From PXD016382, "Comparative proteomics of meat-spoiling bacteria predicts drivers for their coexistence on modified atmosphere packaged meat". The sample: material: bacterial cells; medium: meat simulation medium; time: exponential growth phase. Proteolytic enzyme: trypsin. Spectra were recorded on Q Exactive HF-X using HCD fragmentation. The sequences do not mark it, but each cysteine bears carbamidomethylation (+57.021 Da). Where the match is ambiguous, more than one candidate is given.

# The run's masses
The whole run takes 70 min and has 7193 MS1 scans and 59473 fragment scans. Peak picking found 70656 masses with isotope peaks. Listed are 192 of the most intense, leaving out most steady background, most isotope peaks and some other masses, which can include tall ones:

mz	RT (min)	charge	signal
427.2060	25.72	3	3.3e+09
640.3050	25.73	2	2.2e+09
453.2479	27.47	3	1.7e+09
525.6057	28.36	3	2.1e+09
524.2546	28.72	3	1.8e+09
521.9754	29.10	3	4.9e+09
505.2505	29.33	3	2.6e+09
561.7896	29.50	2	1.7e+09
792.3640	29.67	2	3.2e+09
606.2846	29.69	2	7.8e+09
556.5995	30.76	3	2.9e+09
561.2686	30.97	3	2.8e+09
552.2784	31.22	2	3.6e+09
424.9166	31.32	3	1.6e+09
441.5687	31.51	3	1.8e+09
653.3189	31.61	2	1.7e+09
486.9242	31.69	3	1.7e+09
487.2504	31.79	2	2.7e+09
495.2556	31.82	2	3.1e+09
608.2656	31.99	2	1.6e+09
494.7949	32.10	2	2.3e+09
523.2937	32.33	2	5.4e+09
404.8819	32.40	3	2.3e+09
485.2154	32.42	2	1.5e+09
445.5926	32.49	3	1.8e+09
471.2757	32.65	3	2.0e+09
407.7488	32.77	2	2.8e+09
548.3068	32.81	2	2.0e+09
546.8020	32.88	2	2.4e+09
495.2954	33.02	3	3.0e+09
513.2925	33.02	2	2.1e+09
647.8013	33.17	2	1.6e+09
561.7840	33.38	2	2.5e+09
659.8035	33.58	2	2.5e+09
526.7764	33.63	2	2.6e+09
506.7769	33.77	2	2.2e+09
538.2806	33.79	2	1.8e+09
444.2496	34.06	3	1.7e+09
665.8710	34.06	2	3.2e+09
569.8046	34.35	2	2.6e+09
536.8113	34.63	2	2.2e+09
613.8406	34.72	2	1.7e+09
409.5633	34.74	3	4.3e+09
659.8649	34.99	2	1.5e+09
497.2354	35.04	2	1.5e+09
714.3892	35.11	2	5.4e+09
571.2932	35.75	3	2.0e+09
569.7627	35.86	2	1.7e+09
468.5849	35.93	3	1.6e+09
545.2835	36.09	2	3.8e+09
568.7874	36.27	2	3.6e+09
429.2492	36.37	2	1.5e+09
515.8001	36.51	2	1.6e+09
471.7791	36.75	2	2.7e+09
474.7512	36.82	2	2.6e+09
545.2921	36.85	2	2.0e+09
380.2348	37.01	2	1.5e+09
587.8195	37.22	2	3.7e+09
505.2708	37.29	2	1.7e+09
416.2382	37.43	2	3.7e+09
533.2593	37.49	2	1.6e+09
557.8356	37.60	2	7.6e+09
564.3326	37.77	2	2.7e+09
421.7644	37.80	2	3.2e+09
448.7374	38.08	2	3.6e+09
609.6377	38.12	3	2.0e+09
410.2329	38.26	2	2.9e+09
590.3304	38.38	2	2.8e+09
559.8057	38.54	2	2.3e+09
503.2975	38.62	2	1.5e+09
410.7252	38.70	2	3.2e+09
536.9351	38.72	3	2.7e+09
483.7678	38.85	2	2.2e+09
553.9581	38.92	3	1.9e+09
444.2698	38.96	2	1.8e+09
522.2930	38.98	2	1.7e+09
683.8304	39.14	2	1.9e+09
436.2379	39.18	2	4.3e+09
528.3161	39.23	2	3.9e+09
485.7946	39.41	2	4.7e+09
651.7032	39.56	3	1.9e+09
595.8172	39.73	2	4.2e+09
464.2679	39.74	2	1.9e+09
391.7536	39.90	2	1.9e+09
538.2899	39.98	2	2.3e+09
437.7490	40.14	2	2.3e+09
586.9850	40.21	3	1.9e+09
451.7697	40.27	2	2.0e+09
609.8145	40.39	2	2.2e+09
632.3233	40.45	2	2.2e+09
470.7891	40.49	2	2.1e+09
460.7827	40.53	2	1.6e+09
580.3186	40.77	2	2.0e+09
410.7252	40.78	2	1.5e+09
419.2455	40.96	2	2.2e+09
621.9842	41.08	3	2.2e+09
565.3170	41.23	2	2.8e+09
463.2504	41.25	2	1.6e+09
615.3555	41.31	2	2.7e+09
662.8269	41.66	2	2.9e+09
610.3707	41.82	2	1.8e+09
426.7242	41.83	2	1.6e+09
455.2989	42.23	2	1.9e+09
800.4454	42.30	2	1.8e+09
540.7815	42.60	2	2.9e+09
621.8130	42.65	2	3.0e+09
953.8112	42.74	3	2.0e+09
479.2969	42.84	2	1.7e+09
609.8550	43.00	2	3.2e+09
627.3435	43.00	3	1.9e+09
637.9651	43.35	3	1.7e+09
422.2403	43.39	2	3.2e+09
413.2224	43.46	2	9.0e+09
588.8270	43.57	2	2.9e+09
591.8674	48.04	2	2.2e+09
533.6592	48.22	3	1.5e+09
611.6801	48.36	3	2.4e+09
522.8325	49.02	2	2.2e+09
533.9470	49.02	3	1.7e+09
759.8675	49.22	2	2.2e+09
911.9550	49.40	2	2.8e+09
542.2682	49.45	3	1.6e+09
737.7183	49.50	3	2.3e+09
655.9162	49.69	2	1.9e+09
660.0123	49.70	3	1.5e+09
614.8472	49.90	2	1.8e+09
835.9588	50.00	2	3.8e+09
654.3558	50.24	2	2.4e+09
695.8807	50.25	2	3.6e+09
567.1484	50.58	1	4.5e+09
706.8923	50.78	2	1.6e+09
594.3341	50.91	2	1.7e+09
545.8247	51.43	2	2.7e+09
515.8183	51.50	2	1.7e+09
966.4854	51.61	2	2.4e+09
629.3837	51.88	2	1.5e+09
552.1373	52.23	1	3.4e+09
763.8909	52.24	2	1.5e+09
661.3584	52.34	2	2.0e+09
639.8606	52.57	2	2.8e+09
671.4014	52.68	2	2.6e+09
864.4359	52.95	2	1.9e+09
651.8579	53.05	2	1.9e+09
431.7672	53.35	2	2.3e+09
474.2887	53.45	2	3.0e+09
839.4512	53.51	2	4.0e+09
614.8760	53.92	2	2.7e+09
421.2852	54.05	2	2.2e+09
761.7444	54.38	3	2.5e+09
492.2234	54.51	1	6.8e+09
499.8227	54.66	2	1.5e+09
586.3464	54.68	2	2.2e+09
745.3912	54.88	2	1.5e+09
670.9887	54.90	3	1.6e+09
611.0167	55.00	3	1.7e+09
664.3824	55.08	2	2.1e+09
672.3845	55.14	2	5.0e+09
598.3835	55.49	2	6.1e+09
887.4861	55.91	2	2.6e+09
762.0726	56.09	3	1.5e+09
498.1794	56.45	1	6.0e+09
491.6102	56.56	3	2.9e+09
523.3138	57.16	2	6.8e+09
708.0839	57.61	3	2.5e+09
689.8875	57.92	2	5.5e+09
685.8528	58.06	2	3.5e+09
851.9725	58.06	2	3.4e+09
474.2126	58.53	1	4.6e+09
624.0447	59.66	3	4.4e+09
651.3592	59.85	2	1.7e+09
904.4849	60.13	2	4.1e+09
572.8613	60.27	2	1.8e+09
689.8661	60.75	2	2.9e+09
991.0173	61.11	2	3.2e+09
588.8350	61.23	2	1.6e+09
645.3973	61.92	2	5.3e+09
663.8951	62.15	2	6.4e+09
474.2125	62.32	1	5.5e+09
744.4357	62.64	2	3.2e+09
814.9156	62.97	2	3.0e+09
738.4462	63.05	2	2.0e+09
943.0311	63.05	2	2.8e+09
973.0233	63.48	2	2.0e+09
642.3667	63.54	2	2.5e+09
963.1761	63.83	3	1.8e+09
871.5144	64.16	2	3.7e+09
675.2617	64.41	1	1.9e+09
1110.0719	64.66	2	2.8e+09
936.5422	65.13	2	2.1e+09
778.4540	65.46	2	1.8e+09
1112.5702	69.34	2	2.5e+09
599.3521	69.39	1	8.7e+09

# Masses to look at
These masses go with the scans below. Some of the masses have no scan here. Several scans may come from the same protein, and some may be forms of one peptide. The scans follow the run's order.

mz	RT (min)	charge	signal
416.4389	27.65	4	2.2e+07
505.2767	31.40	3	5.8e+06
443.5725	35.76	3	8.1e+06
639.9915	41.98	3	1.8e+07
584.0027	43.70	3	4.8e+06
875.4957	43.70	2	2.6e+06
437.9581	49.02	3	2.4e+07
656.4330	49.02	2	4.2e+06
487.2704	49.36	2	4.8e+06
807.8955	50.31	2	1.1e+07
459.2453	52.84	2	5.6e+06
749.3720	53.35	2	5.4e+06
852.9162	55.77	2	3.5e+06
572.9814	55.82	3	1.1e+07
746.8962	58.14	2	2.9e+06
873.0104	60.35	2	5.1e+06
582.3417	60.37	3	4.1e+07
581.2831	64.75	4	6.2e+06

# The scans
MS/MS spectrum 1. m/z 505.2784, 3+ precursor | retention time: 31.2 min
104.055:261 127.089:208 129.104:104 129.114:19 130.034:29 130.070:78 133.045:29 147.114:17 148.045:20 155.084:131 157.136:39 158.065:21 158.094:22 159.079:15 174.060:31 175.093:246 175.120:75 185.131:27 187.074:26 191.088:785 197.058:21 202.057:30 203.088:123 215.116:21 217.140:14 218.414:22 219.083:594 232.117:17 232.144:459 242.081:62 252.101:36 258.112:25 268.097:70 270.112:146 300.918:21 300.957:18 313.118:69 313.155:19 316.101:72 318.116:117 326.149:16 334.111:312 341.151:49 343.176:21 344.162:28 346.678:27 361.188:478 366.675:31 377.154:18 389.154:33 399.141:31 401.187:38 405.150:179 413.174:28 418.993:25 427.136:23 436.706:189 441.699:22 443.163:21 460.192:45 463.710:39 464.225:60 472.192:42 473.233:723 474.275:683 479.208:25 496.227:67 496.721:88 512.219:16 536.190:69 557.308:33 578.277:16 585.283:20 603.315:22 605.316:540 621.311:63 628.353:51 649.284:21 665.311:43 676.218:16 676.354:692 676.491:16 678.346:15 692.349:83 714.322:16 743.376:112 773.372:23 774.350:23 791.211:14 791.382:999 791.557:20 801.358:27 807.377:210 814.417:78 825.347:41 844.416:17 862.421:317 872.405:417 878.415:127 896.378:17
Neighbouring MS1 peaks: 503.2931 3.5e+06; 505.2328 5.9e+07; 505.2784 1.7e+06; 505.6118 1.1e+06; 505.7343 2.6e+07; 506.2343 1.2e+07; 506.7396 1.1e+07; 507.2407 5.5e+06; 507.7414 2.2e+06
Fragment ions: none made
Candidate peptides: unknown

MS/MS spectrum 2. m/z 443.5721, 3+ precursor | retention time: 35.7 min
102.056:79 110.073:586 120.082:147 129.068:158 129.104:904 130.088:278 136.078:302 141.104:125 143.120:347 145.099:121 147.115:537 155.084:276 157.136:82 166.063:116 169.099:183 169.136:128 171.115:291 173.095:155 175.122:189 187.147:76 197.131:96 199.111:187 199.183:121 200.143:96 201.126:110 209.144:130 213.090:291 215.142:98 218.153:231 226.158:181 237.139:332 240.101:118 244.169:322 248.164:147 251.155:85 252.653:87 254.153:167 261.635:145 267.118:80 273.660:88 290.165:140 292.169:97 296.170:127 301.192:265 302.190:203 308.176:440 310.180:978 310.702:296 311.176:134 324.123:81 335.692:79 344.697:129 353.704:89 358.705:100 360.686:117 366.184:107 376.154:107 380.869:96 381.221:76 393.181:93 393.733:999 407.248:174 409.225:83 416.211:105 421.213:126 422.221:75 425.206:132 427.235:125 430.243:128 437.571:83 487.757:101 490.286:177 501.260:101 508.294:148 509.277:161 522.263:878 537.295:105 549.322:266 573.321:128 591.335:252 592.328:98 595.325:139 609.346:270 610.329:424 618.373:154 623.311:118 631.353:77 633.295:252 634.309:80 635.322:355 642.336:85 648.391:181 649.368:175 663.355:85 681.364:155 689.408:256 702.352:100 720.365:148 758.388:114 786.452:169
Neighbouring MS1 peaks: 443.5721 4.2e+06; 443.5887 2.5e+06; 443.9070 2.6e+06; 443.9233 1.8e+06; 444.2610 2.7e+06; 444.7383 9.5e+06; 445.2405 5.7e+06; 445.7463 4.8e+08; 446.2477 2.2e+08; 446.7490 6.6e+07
Fragment ions: {"147.115": "y1 +K", "310.180": "y2 +Y", "425.206": "y3 +D", "522.263": "y4 +P", "261.635": "y4²⁺", "623.311": "y5 +T", "720.365": "y6 +P", "360.686": "y6²⁺", "171.115": "b2 +GL", "308.176": "b3 +H", "407.248": "b4 +V", "508.294": "b5 +T", "609.346": "b6 +T", "353.704": "b7²⁺ +P", "129.104": "y1-H2O", "130.088": "y1-NH3", "292.169": "y2-H2O", "702.352": "y6-H2O", "290.165": "b3-H2O", "490.286": "b5-H2O", "591.335": "b6-H2O", "296.170": "b6-H2O²⁺", "344.697": "b7-H2O²⁺", "501.260": "b10-H2O²⁺", "143.120": "a2", "437.571": "precursor-H2O³⁺", "376.154": "internal PDY", "110.073": "imm. H", "136.078": "imm. Y"}
Candidate peptides:
  GLHVTTPTPDYK (99%)
Protein: Cytoplasmic protein (CKN69_04720, A0A7Z8CZS0)

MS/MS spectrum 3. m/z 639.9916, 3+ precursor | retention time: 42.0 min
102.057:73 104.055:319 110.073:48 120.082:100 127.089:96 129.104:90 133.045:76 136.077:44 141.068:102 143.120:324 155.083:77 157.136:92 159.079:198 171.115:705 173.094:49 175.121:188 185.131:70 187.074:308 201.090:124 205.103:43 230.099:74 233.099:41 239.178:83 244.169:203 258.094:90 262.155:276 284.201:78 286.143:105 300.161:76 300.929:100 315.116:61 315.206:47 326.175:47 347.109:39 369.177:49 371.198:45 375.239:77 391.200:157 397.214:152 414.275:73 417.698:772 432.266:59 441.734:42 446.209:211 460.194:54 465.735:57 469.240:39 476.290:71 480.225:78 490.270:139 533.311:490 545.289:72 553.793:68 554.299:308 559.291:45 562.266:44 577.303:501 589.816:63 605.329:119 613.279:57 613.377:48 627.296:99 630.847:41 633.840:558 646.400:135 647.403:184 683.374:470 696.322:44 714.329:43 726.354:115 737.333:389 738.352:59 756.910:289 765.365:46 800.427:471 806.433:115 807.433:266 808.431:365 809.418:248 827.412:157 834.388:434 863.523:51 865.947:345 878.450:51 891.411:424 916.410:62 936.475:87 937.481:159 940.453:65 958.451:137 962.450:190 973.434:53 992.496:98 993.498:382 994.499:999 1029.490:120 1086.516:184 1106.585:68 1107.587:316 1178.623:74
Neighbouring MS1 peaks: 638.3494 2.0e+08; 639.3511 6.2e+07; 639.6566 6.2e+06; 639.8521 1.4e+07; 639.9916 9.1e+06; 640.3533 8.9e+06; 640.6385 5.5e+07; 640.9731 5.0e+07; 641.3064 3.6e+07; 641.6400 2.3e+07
Fragment ions: {"175.121": "y1 +R", "262.155": "y2 +S", "391.200": "y3 +E", "562.266": "y5 +GN", "605.329": "y11²⁺", "633.840": "y12²⁺ +G", "683.374": "y13²⁺ +V", "756.910": "y14²⁺ +F", "800.427": "y15²⁺ +S", "865.947": "y16²⁺ +M", "187.074": "b2 +GE", "159.079": "a2", "102.057": "imm. E", "104.055": "imm. M", "120.082": "imm. F"}
Candidate peptides:
  GEMSFVGPRPSPLGNESR with an M+1 precursor (99%)
Protein: UDP-phosphate galactose phosphotransferase (CKN69_01950, A0A2R7ZZK1)

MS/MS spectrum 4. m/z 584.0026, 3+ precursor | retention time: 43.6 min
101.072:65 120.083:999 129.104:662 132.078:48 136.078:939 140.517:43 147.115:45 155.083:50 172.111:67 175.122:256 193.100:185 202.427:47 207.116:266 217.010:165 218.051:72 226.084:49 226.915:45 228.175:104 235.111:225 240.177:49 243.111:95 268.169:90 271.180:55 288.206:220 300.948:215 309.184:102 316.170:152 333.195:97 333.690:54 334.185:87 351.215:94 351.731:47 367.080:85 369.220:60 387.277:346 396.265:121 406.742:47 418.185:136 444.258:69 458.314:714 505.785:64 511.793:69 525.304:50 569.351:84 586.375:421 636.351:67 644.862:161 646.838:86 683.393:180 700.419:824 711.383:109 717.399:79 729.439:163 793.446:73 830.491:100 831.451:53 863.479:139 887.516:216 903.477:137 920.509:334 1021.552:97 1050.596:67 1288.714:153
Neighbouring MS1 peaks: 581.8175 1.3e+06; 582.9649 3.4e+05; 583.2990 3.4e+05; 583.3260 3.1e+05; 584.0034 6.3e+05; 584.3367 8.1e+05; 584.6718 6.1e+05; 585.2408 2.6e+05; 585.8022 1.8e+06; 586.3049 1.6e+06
Fragment ions: {"175.122": "y1 +R", "288.206": "y2 +L", "387.277": "y3 +V", "458.314": "y4 +A", "586.375": "y5 +Q", "700.419": "y6 +N", "863.479": "y7 +Y", "920.509": "y8 +G", "1021.552": "y9 +T", "1288.714": "y12 +PGI", "644.862": "y12²⁺", "235.111": "b2 +FS", "334.185": "b3 +V", "729.439": "b7", "830.491": "b8 +T", "887.516": "b9 +G", "444.258": "b9²⁺", "646.838": "b12²⁺ +YNQ", "271.180": "y2-NH3", "569.351": "y5-NH3", "683.393": "y6-NH3", "903.477": "y8-NH3", "636.351": "y12-NH3²⁺", "793.446": "y15-NH3²⁺", "316.170": "b3-H2O", "406.742": "b8-H2O²⁺", "207.116": "a2", "155.083": "internal PG", "228.175": "internal VK", "243.111": "internal NQ", "268.169": "internal PGI", "369.220": "internal PGIT", "396.265": "internal KPGI", "101.072": "imm. Q", "120.083": "imm. F", "136.078": "imm. Y"}
Candidate peptides:
  FSVKPGITGYNQAVLR (99%)
Protein: UDP-phosphate galactose phosphotransferase (CKN69_01950, A0A2R7ZZK1)

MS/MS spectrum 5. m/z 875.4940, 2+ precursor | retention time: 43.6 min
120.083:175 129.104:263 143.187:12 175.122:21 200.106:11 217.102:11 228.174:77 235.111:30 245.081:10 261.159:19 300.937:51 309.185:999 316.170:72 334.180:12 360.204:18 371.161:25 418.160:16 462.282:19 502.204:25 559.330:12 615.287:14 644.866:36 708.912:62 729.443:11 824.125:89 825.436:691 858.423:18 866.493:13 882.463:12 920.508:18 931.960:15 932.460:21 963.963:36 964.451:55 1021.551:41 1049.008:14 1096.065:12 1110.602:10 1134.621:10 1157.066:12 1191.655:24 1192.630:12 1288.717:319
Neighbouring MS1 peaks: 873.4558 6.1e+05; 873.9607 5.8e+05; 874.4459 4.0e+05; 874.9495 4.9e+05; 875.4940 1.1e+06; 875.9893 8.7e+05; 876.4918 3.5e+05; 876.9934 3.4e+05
The same neutral mass as scan 4, at another charge and at about the same time. The peaks in common include scan 4's b2, b3, b7, y1, y8, y9, y12 and y12²⁺.
Fragment ions: {"175.122": "y1 +R", "920.508": "y8", "1021.551": "y9 +T", "1191.655": "y11 +GI", "1288.717": "y12 +P", "644.866": "y12²⁺", "708.912": "y13²⁺ +K", "235.111": "b2 +FS", "334.180": "b3 +V", "462.282": "b4 +K", "559.330": "b5 +P", "729.443": "b7 +GI", "217.102": "b2-H2O", "316.170": "b3-H2O", "866.493": "precursor-H2O²⁺", "120.083": "imm. F"}
Candidate peptides:
  FSVKPGITGYNQAVLR (90%)
Protein: UDP-phosphate galactose phosphotransferase (CKN69_01950, A0A2R7ZZK1)

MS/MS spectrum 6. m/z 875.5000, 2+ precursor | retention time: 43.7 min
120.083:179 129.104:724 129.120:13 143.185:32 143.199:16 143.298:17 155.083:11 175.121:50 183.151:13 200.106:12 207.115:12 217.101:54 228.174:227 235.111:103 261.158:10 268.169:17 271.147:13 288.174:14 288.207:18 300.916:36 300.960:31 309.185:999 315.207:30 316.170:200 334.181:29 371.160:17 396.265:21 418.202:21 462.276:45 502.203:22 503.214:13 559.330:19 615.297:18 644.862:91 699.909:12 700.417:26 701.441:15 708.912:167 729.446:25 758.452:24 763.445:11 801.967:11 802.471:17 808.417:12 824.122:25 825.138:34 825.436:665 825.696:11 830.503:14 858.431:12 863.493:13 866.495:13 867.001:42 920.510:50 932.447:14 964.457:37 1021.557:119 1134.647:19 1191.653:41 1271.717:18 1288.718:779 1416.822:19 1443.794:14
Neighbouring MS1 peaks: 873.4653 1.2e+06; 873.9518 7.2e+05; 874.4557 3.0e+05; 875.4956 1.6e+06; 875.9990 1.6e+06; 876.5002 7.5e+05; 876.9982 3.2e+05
Same neutral mass as scan 4, at another charge and at about the same time. Recurring here: scan 4's y1, y2, y6, y7, y8, y9, y12 and y12²⁺.
Fragment ions: {"175.121": "y1 +R", "288.207": "y2 +L", "700.417": "y6", "863.493": "y7 +Y", "920.510": "y8 +G", "1021.557": "y9 +T", "1134.647": "y10 +I", "1191.653": "y11 +G", "1288.718": "y12 +P", "644.862": "y12²⁺", "1416.822": "y13 +K", "708.912": "y13²⁺", "758.452": "y14²⁺ +V", "801.967": "y15²⁺ +S", "235.111": "b2 +FS", "334.181": "b3 +V", "462.276": "b4 +K", "559.330": "b5 +P", "729.446": "b7 +GI", "699.909": "y13-H2O²⁺", "217.101": "b2-H2O", "316.170": "b3-H2O", "207.115": "a2", "701.441": "a7", "866.495": "precursor-H2O²⁺", "268.169": "internal PGI", "315.207": "internal SVK", "396.265": "internal KPGI", "120.083": "imm. F", "802.471": "y15²⁺+i"}
Candidate peptides:
  FSVKPGITGYNQAVLR (99%)
Protein: UDP-phosphate galactose phosphotransferase (CKN69_01950, A0A2R7ZZK1)

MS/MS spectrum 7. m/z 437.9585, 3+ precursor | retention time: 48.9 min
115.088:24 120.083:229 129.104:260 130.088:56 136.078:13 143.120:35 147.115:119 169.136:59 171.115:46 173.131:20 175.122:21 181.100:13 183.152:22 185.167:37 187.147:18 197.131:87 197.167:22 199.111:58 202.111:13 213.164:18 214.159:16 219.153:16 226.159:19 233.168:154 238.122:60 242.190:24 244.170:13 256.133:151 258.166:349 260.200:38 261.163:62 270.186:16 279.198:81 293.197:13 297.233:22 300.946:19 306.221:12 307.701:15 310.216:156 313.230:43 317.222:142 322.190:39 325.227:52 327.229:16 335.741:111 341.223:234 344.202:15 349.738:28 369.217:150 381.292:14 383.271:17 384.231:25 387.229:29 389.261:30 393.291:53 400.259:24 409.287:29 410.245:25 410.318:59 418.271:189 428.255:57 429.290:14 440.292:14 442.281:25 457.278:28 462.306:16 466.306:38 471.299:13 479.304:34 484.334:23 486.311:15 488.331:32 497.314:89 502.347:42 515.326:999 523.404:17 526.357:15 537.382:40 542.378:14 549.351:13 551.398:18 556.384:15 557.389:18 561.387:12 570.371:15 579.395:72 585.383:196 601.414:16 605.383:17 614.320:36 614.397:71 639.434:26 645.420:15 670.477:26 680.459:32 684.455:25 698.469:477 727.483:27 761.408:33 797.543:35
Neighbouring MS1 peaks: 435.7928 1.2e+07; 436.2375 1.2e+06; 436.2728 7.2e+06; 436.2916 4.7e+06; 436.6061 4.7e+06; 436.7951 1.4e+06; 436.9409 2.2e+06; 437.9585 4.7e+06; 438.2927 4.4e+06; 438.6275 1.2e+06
Fragment ions: {"147.115": "y1 +K", "260.200": "y2 +I", "317.222": "y3 +G", "418.271": "y4 +T", "515.326": "y5 +P", "258.166": "y5²⁺", "614.397": "y6 +V", "307.701": "y6²⁺", "727.483": "y7 +L", "462.306": "y9²⁺ +PV", "526.357": "y10²⁺ +K", "261.163": "b2 +FL", "389.261": "b3 +K", "486.311": "b4 +P", "585.383": "b5 +V", "293.197": "b5²⁺", "698.469": "b6 +L", "349.738": "b6²⁺", "797.543": "b7 +V", "129.104": "y1-H2O", "130.088": "y1-NH3", "242.190": "y2-H2O", "400.259": "y4-H2O", "497.314": "y5-H2O", "680.459": "b6-H2O", "341.223": "b6-NH3²⁺", "233.168": "a2", "557.389": "a5", "670.477": "a6", "143.120": "internal GI-CO", "169.136": "internal PV-CO", "171.115": "internal GI", "181.100": "internal PT-H2O", "185.167": "internal VL-CO", "197.131": "internal PV", "199.111": "internal PT", "213.164": "internal VL", "226.159": "internal KP", "238.122": "internal PTG-H2O", "256.133": "internal PTG", "310.216": "internal PVL", "325.227": "internal KPV", "369.217": "internal PTGI", "409.287": "internal PVLV", "120.083": "imm. F"}
Candidate peptides:
  FLKPVLVPTGIK (99%)
Protein: dUTP diphosphatase (CKN69_03340, A0A2R7ZR68)

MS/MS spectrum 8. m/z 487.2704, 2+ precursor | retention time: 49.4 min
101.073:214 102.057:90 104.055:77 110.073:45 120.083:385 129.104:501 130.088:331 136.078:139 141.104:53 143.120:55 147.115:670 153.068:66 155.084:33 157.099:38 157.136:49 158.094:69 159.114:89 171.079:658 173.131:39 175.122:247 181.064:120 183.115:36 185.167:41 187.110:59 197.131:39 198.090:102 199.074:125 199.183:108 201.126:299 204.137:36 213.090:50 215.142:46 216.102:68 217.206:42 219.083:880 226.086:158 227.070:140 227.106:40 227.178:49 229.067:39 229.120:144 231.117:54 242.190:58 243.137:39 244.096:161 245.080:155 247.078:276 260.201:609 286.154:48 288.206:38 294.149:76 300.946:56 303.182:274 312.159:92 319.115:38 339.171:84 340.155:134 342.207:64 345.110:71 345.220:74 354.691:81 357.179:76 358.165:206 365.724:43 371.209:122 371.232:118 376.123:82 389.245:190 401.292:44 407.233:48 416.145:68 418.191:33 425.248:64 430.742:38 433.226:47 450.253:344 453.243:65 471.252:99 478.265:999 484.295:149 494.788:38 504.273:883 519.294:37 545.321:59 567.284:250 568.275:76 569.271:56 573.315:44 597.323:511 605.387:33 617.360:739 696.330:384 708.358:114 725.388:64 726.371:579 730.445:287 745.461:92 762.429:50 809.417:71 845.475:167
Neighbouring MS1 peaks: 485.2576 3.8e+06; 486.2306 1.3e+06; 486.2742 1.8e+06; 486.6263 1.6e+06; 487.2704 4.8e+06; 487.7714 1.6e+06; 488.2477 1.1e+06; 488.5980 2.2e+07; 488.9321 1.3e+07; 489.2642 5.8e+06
Fragment ions: {"147.115": "y1 +K", "260.201": "y2 +I", "389.245": "y3 +E", "504.273": "y4 +D", "617.360": "y5 +L", "730.445": "y6 +L", "365.724": "y6²⁺", "845.475": "y7 +D", "244.096": "b2 +QD", "357.179": "b3 +L", "129.104": "y1-H2O", "130.088": "y1-NH3", "242.190": "y2-H2O", "371.232": "y3-H2O", "226.086": "b2-H2O", "227.070": "b2-NH3", "339.171": "b3-H2O", "340.155": "b3-NH3", "453.243": "b4-NH3", "567.284": "b5-H2O", "568.275": "b5-NH3", "696.330": "b6-H2O", "809.417": "b7-H2O", "101.073": "a1", "216.102": "a2", "478.265": "precursor-H2O²⁺", "199.183": "internal LL-CO", "201.126": "internal DL-CO", "215.142": "internal EI-CO", "227.178": "internal LL", "229.120": "internal DL", "243.137": "internal EI", "245.080": "internal DE", "342.207": "internal DLL", "358.165": "internal LDE", "471.252": "internal LLDE", "102.057": "imm. E"}
Candidate peptides:
  QDLLDEIK (99%)
Protein: Cytoplasmic protein (CKN69_04720, A0A7Z8CZS0)

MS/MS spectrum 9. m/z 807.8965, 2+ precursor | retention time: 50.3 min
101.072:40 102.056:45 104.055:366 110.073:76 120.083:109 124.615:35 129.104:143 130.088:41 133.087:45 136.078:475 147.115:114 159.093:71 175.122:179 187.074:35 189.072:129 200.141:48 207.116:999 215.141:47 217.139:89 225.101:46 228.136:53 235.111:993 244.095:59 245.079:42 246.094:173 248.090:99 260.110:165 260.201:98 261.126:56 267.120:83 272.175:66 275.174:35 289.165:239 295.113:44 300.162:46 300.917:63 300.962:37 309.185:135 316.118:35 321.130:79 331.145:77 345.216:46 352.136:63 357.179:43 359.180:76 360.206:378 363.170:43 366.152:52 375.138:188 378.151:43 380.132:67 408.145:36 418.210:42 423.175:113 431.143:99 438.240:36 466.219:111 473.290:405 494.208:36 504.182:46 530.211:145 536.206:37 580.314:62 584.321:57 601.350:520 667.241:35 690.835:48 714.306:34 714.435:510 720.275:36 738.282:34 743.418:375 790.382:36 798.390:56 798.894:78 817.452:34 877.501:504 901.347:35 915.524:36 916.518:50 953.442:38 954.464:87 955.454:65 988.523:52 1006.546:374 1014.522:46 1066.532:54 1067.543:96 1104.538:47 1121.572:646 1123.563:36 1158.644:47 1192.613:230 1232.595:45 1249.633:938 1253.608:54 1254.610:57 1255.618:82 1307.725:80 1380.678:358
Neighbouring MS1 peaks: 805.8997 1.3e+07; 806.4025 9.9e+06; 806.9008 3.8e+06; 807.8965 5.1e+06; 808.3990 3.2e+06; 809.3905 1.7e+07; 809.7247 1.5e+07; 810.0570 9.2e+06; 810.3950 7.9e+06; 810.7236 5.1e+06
Fragment ions: {"175.122": "y1 +R", "289.165": "y2 +N", "360.206": "y3 +A", "473.290": "y4 +L", "601.350": "y5 +Q", "714.435": "y6 +L", "877.501": "y7 +Y", "1006.546": "y8 +E", "1121.572": "y9 +D", "1192.613": "y10 +A", "1249.633": "y11 +G", "1380.678": "y12 +M", "235.111": "b2 +AY", "366.152": "b3 +M", "423.175": "b4 +G", "738.282": "b7 +ADE", "901.347": "b8 +Y", "584.321": "y5-NH3", "1104.538": "y9-NH3", "720.275": "b7-H2O", "207.116": "a2", "798.894": "precursor-H2O²⁺", "187.074": "internal AD", "189.072": "internal MG", "244.095": "internal GAD", "245.079": "internal DE", "260.110": "internal MGA", "267.120": "internal YM-CO", "295.113": "internal YM", "316.118": "internal ADE", "352.136": "internal YMG", "375.138": "internal MGAD", "408.145": "internal DEY", "101.072": "imm. Q", "102.056": "imm. E", "104.055": "imm. M", "136.078": "imm. Y"}
Candidate peptides:
  AYMGADEYLQLANR (99%)
Protein: dUTP diphosphatase (CKN69_03340, A0A2R7ZR68)

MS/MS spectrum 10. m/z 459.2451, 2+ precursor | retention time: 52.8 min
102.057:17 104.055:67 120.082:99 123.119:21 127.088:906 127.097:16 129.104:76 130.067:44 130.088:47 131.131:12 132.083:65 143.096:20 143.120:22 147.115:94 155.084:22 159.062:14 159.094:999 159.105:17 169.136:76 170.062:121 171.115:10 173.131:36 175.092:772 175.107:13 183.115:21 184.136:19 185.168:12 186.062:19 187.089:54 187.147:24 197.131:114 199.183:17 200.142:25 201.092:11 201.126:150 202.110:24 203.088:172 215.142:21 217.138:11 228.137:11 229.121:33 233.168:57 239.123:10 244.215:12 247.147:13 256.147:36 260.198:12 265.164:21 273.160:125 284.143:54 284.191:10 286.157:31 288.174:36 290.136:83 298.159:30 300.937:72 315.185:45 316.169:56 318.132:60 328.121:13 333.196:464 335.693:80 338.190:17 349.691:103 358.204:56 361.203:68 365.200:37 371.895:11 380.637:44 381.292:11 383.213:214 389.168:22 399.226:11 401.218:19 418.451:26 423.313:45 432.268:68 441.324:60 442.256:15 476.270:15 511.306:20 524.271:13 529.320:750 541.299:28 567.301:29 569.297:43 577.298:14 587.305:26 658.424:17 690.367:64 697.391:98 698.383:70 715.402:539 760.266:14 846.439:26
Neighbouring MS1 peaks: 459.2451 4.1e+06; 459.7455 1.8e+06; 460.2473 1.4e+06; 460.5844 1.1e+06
Fragment ions: {"147.115": "y1 +K", "333.196": "y2 +W", "432.268": "y3 +V", "529.320": "y4 +P", "265.164": "y4²⁺", "715.402": "y5 +W", "358.204": "y5²⁺", "846.439": "y6 +M", "203.088": "b2 +AM", "389.168": "b3 +W", "129.104": "y1-H2O", "130.088": "y1-NH3", "315.185": "y2-H2O", "316.169": "y2-NH3", "511.306": "y4-H2O", "349.691": "y5-NH3²⁺", "175.092": "a2", "169.136": "internal PV-CO", "197.131": "internal PV", "256.147": "internal WP-CO", "284.143": "internal WP", "286.157": "internal VW", "290.136": "internal MW-CO", "318.132": "internal MW", "383.213": "internal WPV", "569.297": "internal WPVW", "104.055": "imm. M", "159.094": "imm. W"}
Candidate peptides:
  AMWPVWK (99%)
Protein: Cytoplasmic protein (CKN69_04720, A0A7Z8CZS0)

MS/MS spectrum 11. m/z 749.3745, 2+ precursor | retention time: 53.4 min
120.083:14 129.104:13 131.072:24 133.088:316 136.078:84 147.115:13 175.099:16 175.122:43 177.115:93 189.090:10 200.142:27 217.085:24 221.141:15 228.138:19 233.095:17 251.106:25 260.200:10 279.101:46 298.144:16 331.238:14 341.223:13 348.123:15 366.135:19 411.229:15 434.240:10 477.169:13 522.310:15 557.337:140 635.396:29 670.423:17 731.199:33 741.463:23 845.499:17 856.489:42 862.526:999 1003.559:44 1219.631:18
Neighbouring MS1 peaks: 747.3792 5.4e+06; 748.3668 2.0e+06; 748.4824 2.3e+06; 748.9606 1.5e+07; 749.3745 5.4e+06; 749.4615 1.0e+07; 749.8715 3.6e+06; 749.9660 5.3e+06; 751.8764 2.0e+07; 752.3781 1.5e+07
Fragment ions: {"147.115": "y1 +K", "260.200": "y2 +L", "331.238": "y3 +A", "557.337": "y5 +PE", "670.423": "y6 +I", "741.463": "y7 +A", "856.489": "y8 +D", "1003.559": "y9 +F", "1219.631": "y11 +SE", "279.101": "b2 +YD", "366.135": "b3 +S", "129.104": "y1-H2O", "348.123": "b3-H2O", "477.169": "b4-H2O", "251.106": "a2", "298.144": "internal PEA", "411.229": "internal AIPE", "120.083": "imm. F", "136.078": "imm. Y"}
Candidate peptides:
  YDSEFDAIPEALK (90%)
Protein: Cytoplasmic protein (CKN69_04720, A0A7Z8CZS0)

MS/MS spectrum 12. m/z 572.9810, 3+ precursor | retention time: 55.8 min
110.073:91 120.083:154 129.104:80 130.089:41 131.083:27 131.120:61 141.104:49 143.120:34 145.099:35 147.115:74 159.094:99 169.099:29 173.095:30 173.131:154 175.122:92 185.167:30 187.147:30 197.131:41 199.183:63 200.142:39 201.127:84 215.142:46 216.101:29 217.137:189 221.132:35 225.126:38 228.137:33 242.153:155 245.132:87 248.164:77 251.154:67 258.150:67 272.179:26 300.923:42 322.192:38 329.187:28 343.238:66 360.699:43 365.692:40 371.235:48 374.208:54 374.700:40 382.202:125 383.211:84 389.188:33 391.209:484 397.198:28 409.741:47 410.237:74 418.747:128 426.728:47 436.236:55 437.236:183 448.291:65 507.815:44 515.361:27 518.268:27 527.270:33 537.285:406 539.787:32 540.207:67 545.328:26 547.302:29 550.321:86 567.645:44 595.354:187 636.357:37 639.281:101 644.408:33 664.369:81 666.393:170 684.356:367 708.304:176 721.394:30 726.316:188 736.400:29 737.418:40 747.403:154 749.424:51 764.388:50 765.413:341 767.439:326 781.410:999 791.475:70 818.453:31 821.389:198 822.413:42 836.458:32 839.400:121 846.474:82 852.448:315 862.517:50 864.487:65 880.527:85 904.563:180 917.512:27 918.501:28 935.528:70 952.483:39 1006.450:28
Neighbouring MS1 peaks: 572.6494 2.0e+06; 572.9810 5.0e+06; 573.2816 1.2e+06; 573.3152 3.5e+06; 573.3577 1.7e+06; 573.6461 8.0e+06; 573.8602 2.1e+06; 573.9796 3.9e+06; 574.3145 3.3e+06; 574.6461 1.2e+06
Fragment ions: {"175.122": "y1 +R", "322.192": "y2 +F", "436.236": "y3 +N", "537.285": "y4 +T", "684.356": "y5 +F", "781.410": "y6 +P", "391.209": "y6²⁺", "852.448": "y7 +A", "426.728": "y7²⁺", "437.236": "b3 +WIH", "550.321": "b4 +I", "664.369": "b5 +N", "765.413": "b6 +T", "383.211": "b6²⁺", "864.487": "b7 +V", "935.528": "b8 +A", "764.388": "y6-NH3", "382.202": "y6-H2O²⁺", "747.403": "b6-H2O", "374.208": "b6-H2O²⁺", "374.700": "b6-NH3²⁺", "846.474": "b7-H2O", "917.512": "b8-H2O", "918.501": "b8-NH3", "272.179": "a2", "737.418": "a6", "141.104": "internal AP-CO", "169.099": "internal AP", "173.131": "internal TV-CO", "200.142": "internal IN-CO", "201.127": "internal TV", "216.101": "internal NT", "217.137": "internal PF-CO", "228.137": "internal IN", "245.132": "internal PF", "251.154": "internal IH", "329.187": "internal INT", "110.073": "imm. H", "120.083": "imm. F", "159.094": "imm. W"}
Candidate peptides:
  WIHINTVAPFTNFR with an M+1 precursor (99%)
Protein: Cytoplasmic protein (CKN69_04720, A0A7Z8CZS0)

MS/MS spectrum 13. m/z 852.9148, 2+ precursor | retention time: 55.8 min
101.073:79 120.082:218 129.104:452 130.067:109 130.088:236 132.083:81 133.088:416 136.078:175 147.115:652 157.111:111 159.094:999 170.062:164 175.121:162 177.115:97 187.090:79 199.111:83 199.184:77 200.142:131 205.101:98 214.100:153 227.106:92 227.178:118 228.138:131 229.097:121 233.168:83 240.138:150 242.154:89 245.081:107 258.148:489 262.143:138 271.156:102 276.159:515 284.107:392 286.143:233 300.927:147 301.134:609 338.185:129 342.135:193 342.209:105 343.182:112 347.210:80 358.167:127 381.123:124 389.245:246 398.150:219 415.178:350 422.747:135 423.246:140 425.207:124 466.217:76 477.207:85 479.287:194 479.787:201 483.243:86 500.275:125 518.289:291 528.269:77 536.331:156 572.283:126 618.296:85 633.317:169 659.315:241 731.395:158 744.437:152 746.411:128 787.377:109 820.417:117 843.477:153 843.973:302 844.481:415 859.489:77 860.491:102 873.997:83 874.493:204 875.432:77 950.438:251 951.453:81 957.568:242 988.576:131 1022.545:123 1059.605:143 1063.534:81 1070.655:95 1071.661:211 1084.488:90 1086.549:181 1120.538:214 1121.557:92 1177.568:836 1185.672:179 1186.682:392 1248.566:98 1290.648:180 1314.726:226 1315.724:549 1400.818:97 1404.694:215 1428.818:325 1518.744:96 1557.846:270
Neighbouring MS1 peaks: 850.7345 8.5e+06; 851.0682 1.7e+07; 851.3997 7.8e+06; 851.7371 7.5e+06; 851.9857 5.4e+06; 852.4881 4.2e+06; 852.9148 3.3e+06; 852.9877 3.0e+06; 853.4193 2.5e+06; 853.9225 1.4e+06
Fragment ions: {"147.115": "y1 +K", "262.143": "y2 +D", "425.207": "y3 +Y", "572.283": "y4 +F", "659.315": "y5 +S", "787.377": "y6 +Q", "950.438": "y7 +Y", "1063.534": "y8 +L", "1120.538": "y9 +G", "1177.568": "y10 +G", "1290.648": "y11 +L", "1404.694": "y12 +N", "1518.744": "y13 +N", "301.134": "b2 +WN", "415.178": "b3 +N", "528.269": "b4 +L", "129.104": "y1-H2O", "130.088": "y1-NH3", "284.107": "b2-NH3", "398.150": "b3-NH3", "228.138": "internal LGG", "101.073": "imm. Q", "120.082": "imm. F", "136.078": "imm. Y", "159.094": "imm. W"}
Candidate peptides:
  WNNLGGLYQSFYDK (99%)
Protein: Cytoplasmic protein (CKN69_04720, A0A7Z8CZS0)
Probably mixed in: RNPYSIILLDEIEK (2+), giving b2 271.156, y2 276.159, y3 389.245, y4 518.289, y5 633.317, b6 731.395, b7 844.481, y7 859.489, b8 957.568, b9 1070.655, b10 1185.672, b11 1314.726

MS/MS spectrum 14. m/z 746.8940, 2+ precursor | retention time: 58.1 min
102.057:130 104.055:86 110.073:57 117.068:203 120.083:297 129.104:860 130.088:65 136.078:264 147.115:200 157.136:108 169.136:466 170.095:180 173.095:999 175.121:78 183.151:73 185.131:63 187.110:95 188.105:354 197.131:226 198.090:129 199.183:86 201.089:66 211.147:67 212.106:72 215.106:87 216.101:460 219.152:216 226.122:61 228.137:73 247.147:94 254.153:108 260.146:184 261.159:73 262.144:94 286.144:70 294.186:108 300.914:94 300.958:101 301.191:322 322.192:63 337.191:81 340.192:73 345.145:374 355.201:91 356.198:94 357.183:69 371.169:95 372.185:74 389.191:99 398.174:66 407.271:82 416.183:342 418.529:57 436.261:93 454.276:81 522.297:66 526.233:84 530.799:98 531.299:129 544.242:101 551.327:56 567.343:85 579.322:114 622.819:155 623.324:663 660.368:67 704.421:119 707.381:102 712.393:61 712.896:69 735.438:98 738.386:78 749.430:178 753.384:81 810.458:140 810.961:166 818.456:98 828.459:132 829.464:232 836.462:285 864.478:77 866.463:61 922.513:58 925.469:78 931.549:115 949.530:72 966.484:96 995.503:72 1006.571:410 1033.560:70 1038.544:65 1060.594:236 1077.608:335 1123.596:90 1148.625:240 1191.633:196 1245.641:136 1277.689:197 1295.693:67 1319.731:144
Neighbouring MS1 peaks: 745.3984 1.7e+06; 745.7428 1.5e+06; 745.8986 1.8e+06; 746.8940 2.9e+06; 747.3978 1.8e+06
Fragment ions: none made
Candidate peptides: unidentified

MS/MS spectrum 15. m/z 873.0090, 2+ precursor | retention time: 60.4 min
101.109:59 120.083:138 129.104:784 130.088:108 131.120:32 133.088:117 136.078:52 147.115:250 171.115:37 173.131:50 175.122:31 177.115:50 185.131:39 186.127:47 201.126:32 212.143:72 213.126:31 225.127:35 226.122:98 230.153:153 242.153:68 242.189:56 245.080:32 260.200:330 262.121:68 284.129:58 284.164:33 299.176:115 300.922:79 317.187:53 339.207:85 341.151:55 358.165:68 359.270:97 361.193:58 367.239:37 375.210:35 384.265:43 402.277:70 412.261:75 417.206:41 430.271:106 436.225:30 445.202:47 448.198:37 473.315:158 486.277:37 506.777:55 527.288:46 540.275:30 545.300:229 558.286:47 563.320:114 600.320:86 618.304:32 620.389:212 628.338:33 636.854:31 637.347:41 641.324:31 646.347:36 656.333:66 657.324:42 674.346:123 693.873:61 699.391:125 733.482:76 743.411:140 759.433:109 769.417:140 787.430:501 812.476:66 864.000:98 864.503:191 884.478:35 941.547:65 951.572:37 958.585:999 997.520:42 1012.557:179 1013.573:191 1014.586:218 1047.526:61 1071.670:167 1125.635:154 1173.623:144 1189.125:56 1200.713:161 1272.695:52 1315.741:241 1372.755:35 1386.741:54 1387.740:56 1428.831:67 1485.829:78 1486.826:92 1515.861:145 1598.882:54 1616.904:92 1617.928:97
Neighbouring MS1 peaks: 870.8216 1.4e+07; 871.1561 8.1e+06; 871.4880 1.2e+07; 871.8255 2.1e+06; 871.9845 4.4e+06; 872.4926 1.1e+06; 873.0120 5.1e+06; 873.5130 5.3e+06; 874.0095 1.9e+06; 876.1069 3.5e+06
Fragment ions: {"147.115": "y1 +K", "260.200": "y2 +L", "359.270": "y3 +V", "473.315": "y4 +N", "620.389": "y5 +F", "958.585": "y8 +PQI", "1071.670": "y9 +L", "1200.713": "y10 +E", "1315.741": "y11 +D", "1428.831": "y12 +I", "1515.861": "y13 +S", "1616.904": "y14 +T", "230.153": "b2 +KT", "317.187": "b3 +S", "430.271": "b4 +I", "545.300": "b5 +D", "674.346": "b6 +E", "787.430": "b7 +L", "884.478": "b8 +P", "506.777": "b9²⁺ +Q", "1125.635": "b10 +I", "563.320": "b10²⁺", "1272.695": "b11 +F", "636.854": "b11²⁺", "1386.741": "b12 +N", "693.873": "b12²⁺", "1485.829": "b13 +V", "743.411": "b13²⁺", "129.104": "y1-H2O", "130.088": "y1-NH3", "242.189": "y2-H2O", "212.143": "b2-H2O", "213.126": "b2-NH3", "299.176": "b3-H2O", "412.261": "b4-H2O", "527.288": "b5-H2O", "656.333": "b6-H2O", "657.324": "b6-NH3", "769.417": "b7-H2O", "628.338": "b11-NH3²⁺", "101.109": "a1", "402.277": "a4", "646.347": "a6", "759.433": "a7", "864.000": "precursor-H2O²⁺", "864.503": "precursor-NH3²⁺", "173.131": "internal SI-CO", "201.126": "internal SI", "226.122": "internal PQ", "242.153": "internal QI", "245.080": "internal DE", "262.121": "internal FN", "339.207": "internal LPQ", "358.165": "internal IDE", "361.193": "internal FNV", "375.210": "internal IFN", "417.206": "internal TSID", "445.202": "internal SIDE", "486.277": "internal PQIF", "600.320": "internal PQIFN", "699.391": "internal PQIFNV", "120.083": "imm. F", "1387.740": "b12+i", "1486.826": "b13+i"}
Candidate peptides:
  KTSIDELPQIFNVLK (99%)
Protein: UDP-phosphate galactose phosphotransferase (CKN69_01950, A0A2R7ZZK1)

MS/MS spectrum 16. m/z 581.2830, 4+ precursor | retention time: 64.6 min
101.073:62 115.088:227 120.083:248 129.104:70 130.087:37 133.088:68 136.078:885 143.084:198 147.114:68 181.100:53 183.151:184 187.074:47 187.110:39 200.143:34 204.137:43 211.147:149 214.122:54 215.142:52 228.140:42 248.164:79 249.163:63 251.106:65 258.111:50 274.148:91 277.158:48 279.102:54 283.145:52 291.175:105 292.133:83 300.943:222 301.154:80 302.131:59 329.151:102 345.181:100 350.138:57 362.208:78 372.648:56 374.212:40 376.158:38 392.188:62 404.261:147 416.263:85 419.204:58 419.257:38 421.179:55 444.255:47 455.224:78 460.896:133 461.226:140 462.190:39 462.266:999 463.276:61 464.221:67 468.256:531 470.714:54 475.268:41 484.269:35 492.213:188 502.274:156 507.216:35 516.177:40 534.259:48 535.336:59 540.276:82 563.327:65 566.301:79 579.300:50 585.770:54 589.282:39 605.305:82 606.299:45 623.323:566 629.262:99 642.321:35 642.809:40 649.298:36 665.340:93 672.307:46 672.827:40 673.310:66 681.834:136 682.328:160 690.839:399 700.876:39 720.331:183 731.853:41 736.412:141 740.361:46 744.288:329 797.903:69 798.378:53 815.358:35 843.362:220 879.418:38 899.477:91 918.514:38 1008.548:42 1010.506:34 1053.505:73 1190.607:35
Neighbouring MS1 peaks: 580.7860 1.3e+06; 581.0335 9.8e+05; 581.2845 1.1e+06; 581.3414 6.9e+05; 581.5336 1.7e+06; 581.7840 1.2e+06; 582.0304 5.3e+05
Fragment ions: none made
Candidate peptides: no peptide assigned

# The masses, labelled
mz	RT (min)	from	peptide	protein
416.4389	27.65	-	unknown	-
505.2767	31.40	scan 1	unknown	-
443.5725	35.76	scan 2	GLHVTTPTPDYK	Cytoplasmic protein (A0A7Z8CZS0)
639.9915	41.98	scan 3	GEMSFVGPRPSPLGNESR with an M+1 precursor	UDP-phosphate galactose phosphotransferase (A0A2R7ZZK1)
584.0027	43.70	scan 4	FSVKPGITGYNQAVLR	UDP-phosphate galactose phosphotransferase (A0A2R7ZZK1)
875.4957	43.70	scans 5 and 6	FSVKPGITGYNQAVLR	UDP-phosphate galactose phosphotransferase (A0A2R7ZZK1)
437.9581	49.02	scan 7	FLKPVLVPTGIK	dUTP diphosphatase (A0A2R7ZR68)
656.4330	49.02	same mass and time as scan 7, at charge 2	FLKPVLVPTGIK	dUTP diphosphatase (A0A2R7ZR68)
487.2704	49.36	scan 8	QDLLDEIK	Cytoplasmic protein (A0A7Z8CZS0)
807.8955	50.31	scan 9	AYMGADEYLQLANR	dUTP diphosphatase (A0A2R7ZR68)
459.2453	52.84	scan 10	AMWPVWK	Cytoplasmic protein (A0A7Z8CZS0)
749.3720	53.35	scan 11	YDSEFDAIPEALK	Cytoplasmic protein (A0A7Z8CZS0)
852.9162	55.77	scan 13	WNNLGGLYQSFYDK	Cytoplasmic protein (A0A7Z8CZS0)
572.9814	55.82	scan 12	WIHINTVAPFTNFR with an M+1 precursor	Cytoplasmic protein (A0A7Z8CZS0)
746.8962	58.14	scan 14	unknown	-
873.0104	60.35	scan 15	KTSIDELPQIFNVLK	UDP-phosphate galactose phosphotransferase (A0A2R7ZZK1)
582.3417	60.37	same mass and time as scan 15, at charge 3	KTSIDELPQIFNVLK	UDP-phosphate galactose phosphotransferase (A0A2R7ZZK1)
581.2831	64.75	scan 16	unknown	-

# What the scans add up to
- Scans 2, 8, 10, 11, 12 and 13: 6 peptides of Cytoplasmic protein (CKN69_04720, A0A7Z8CZS0). These scans cover residues 8-15, 21-33, 68-93 and 138-158 of its 176 residues.
- Scans 3, 4, 5, 6 and 15: 3 peptides of UDP-phosphate galactose phosphotransferase (CKN69_01950, A0A2R7ZZK1). These scans cover residues 95-127 and 136-151 of its 195 residues.
- Scans 7 and 9: 2 peptides of dUTP diphosphatase (CKN69_03340, A0A2R7ZR68). These scans cover residues 72-97 of its 178 residues.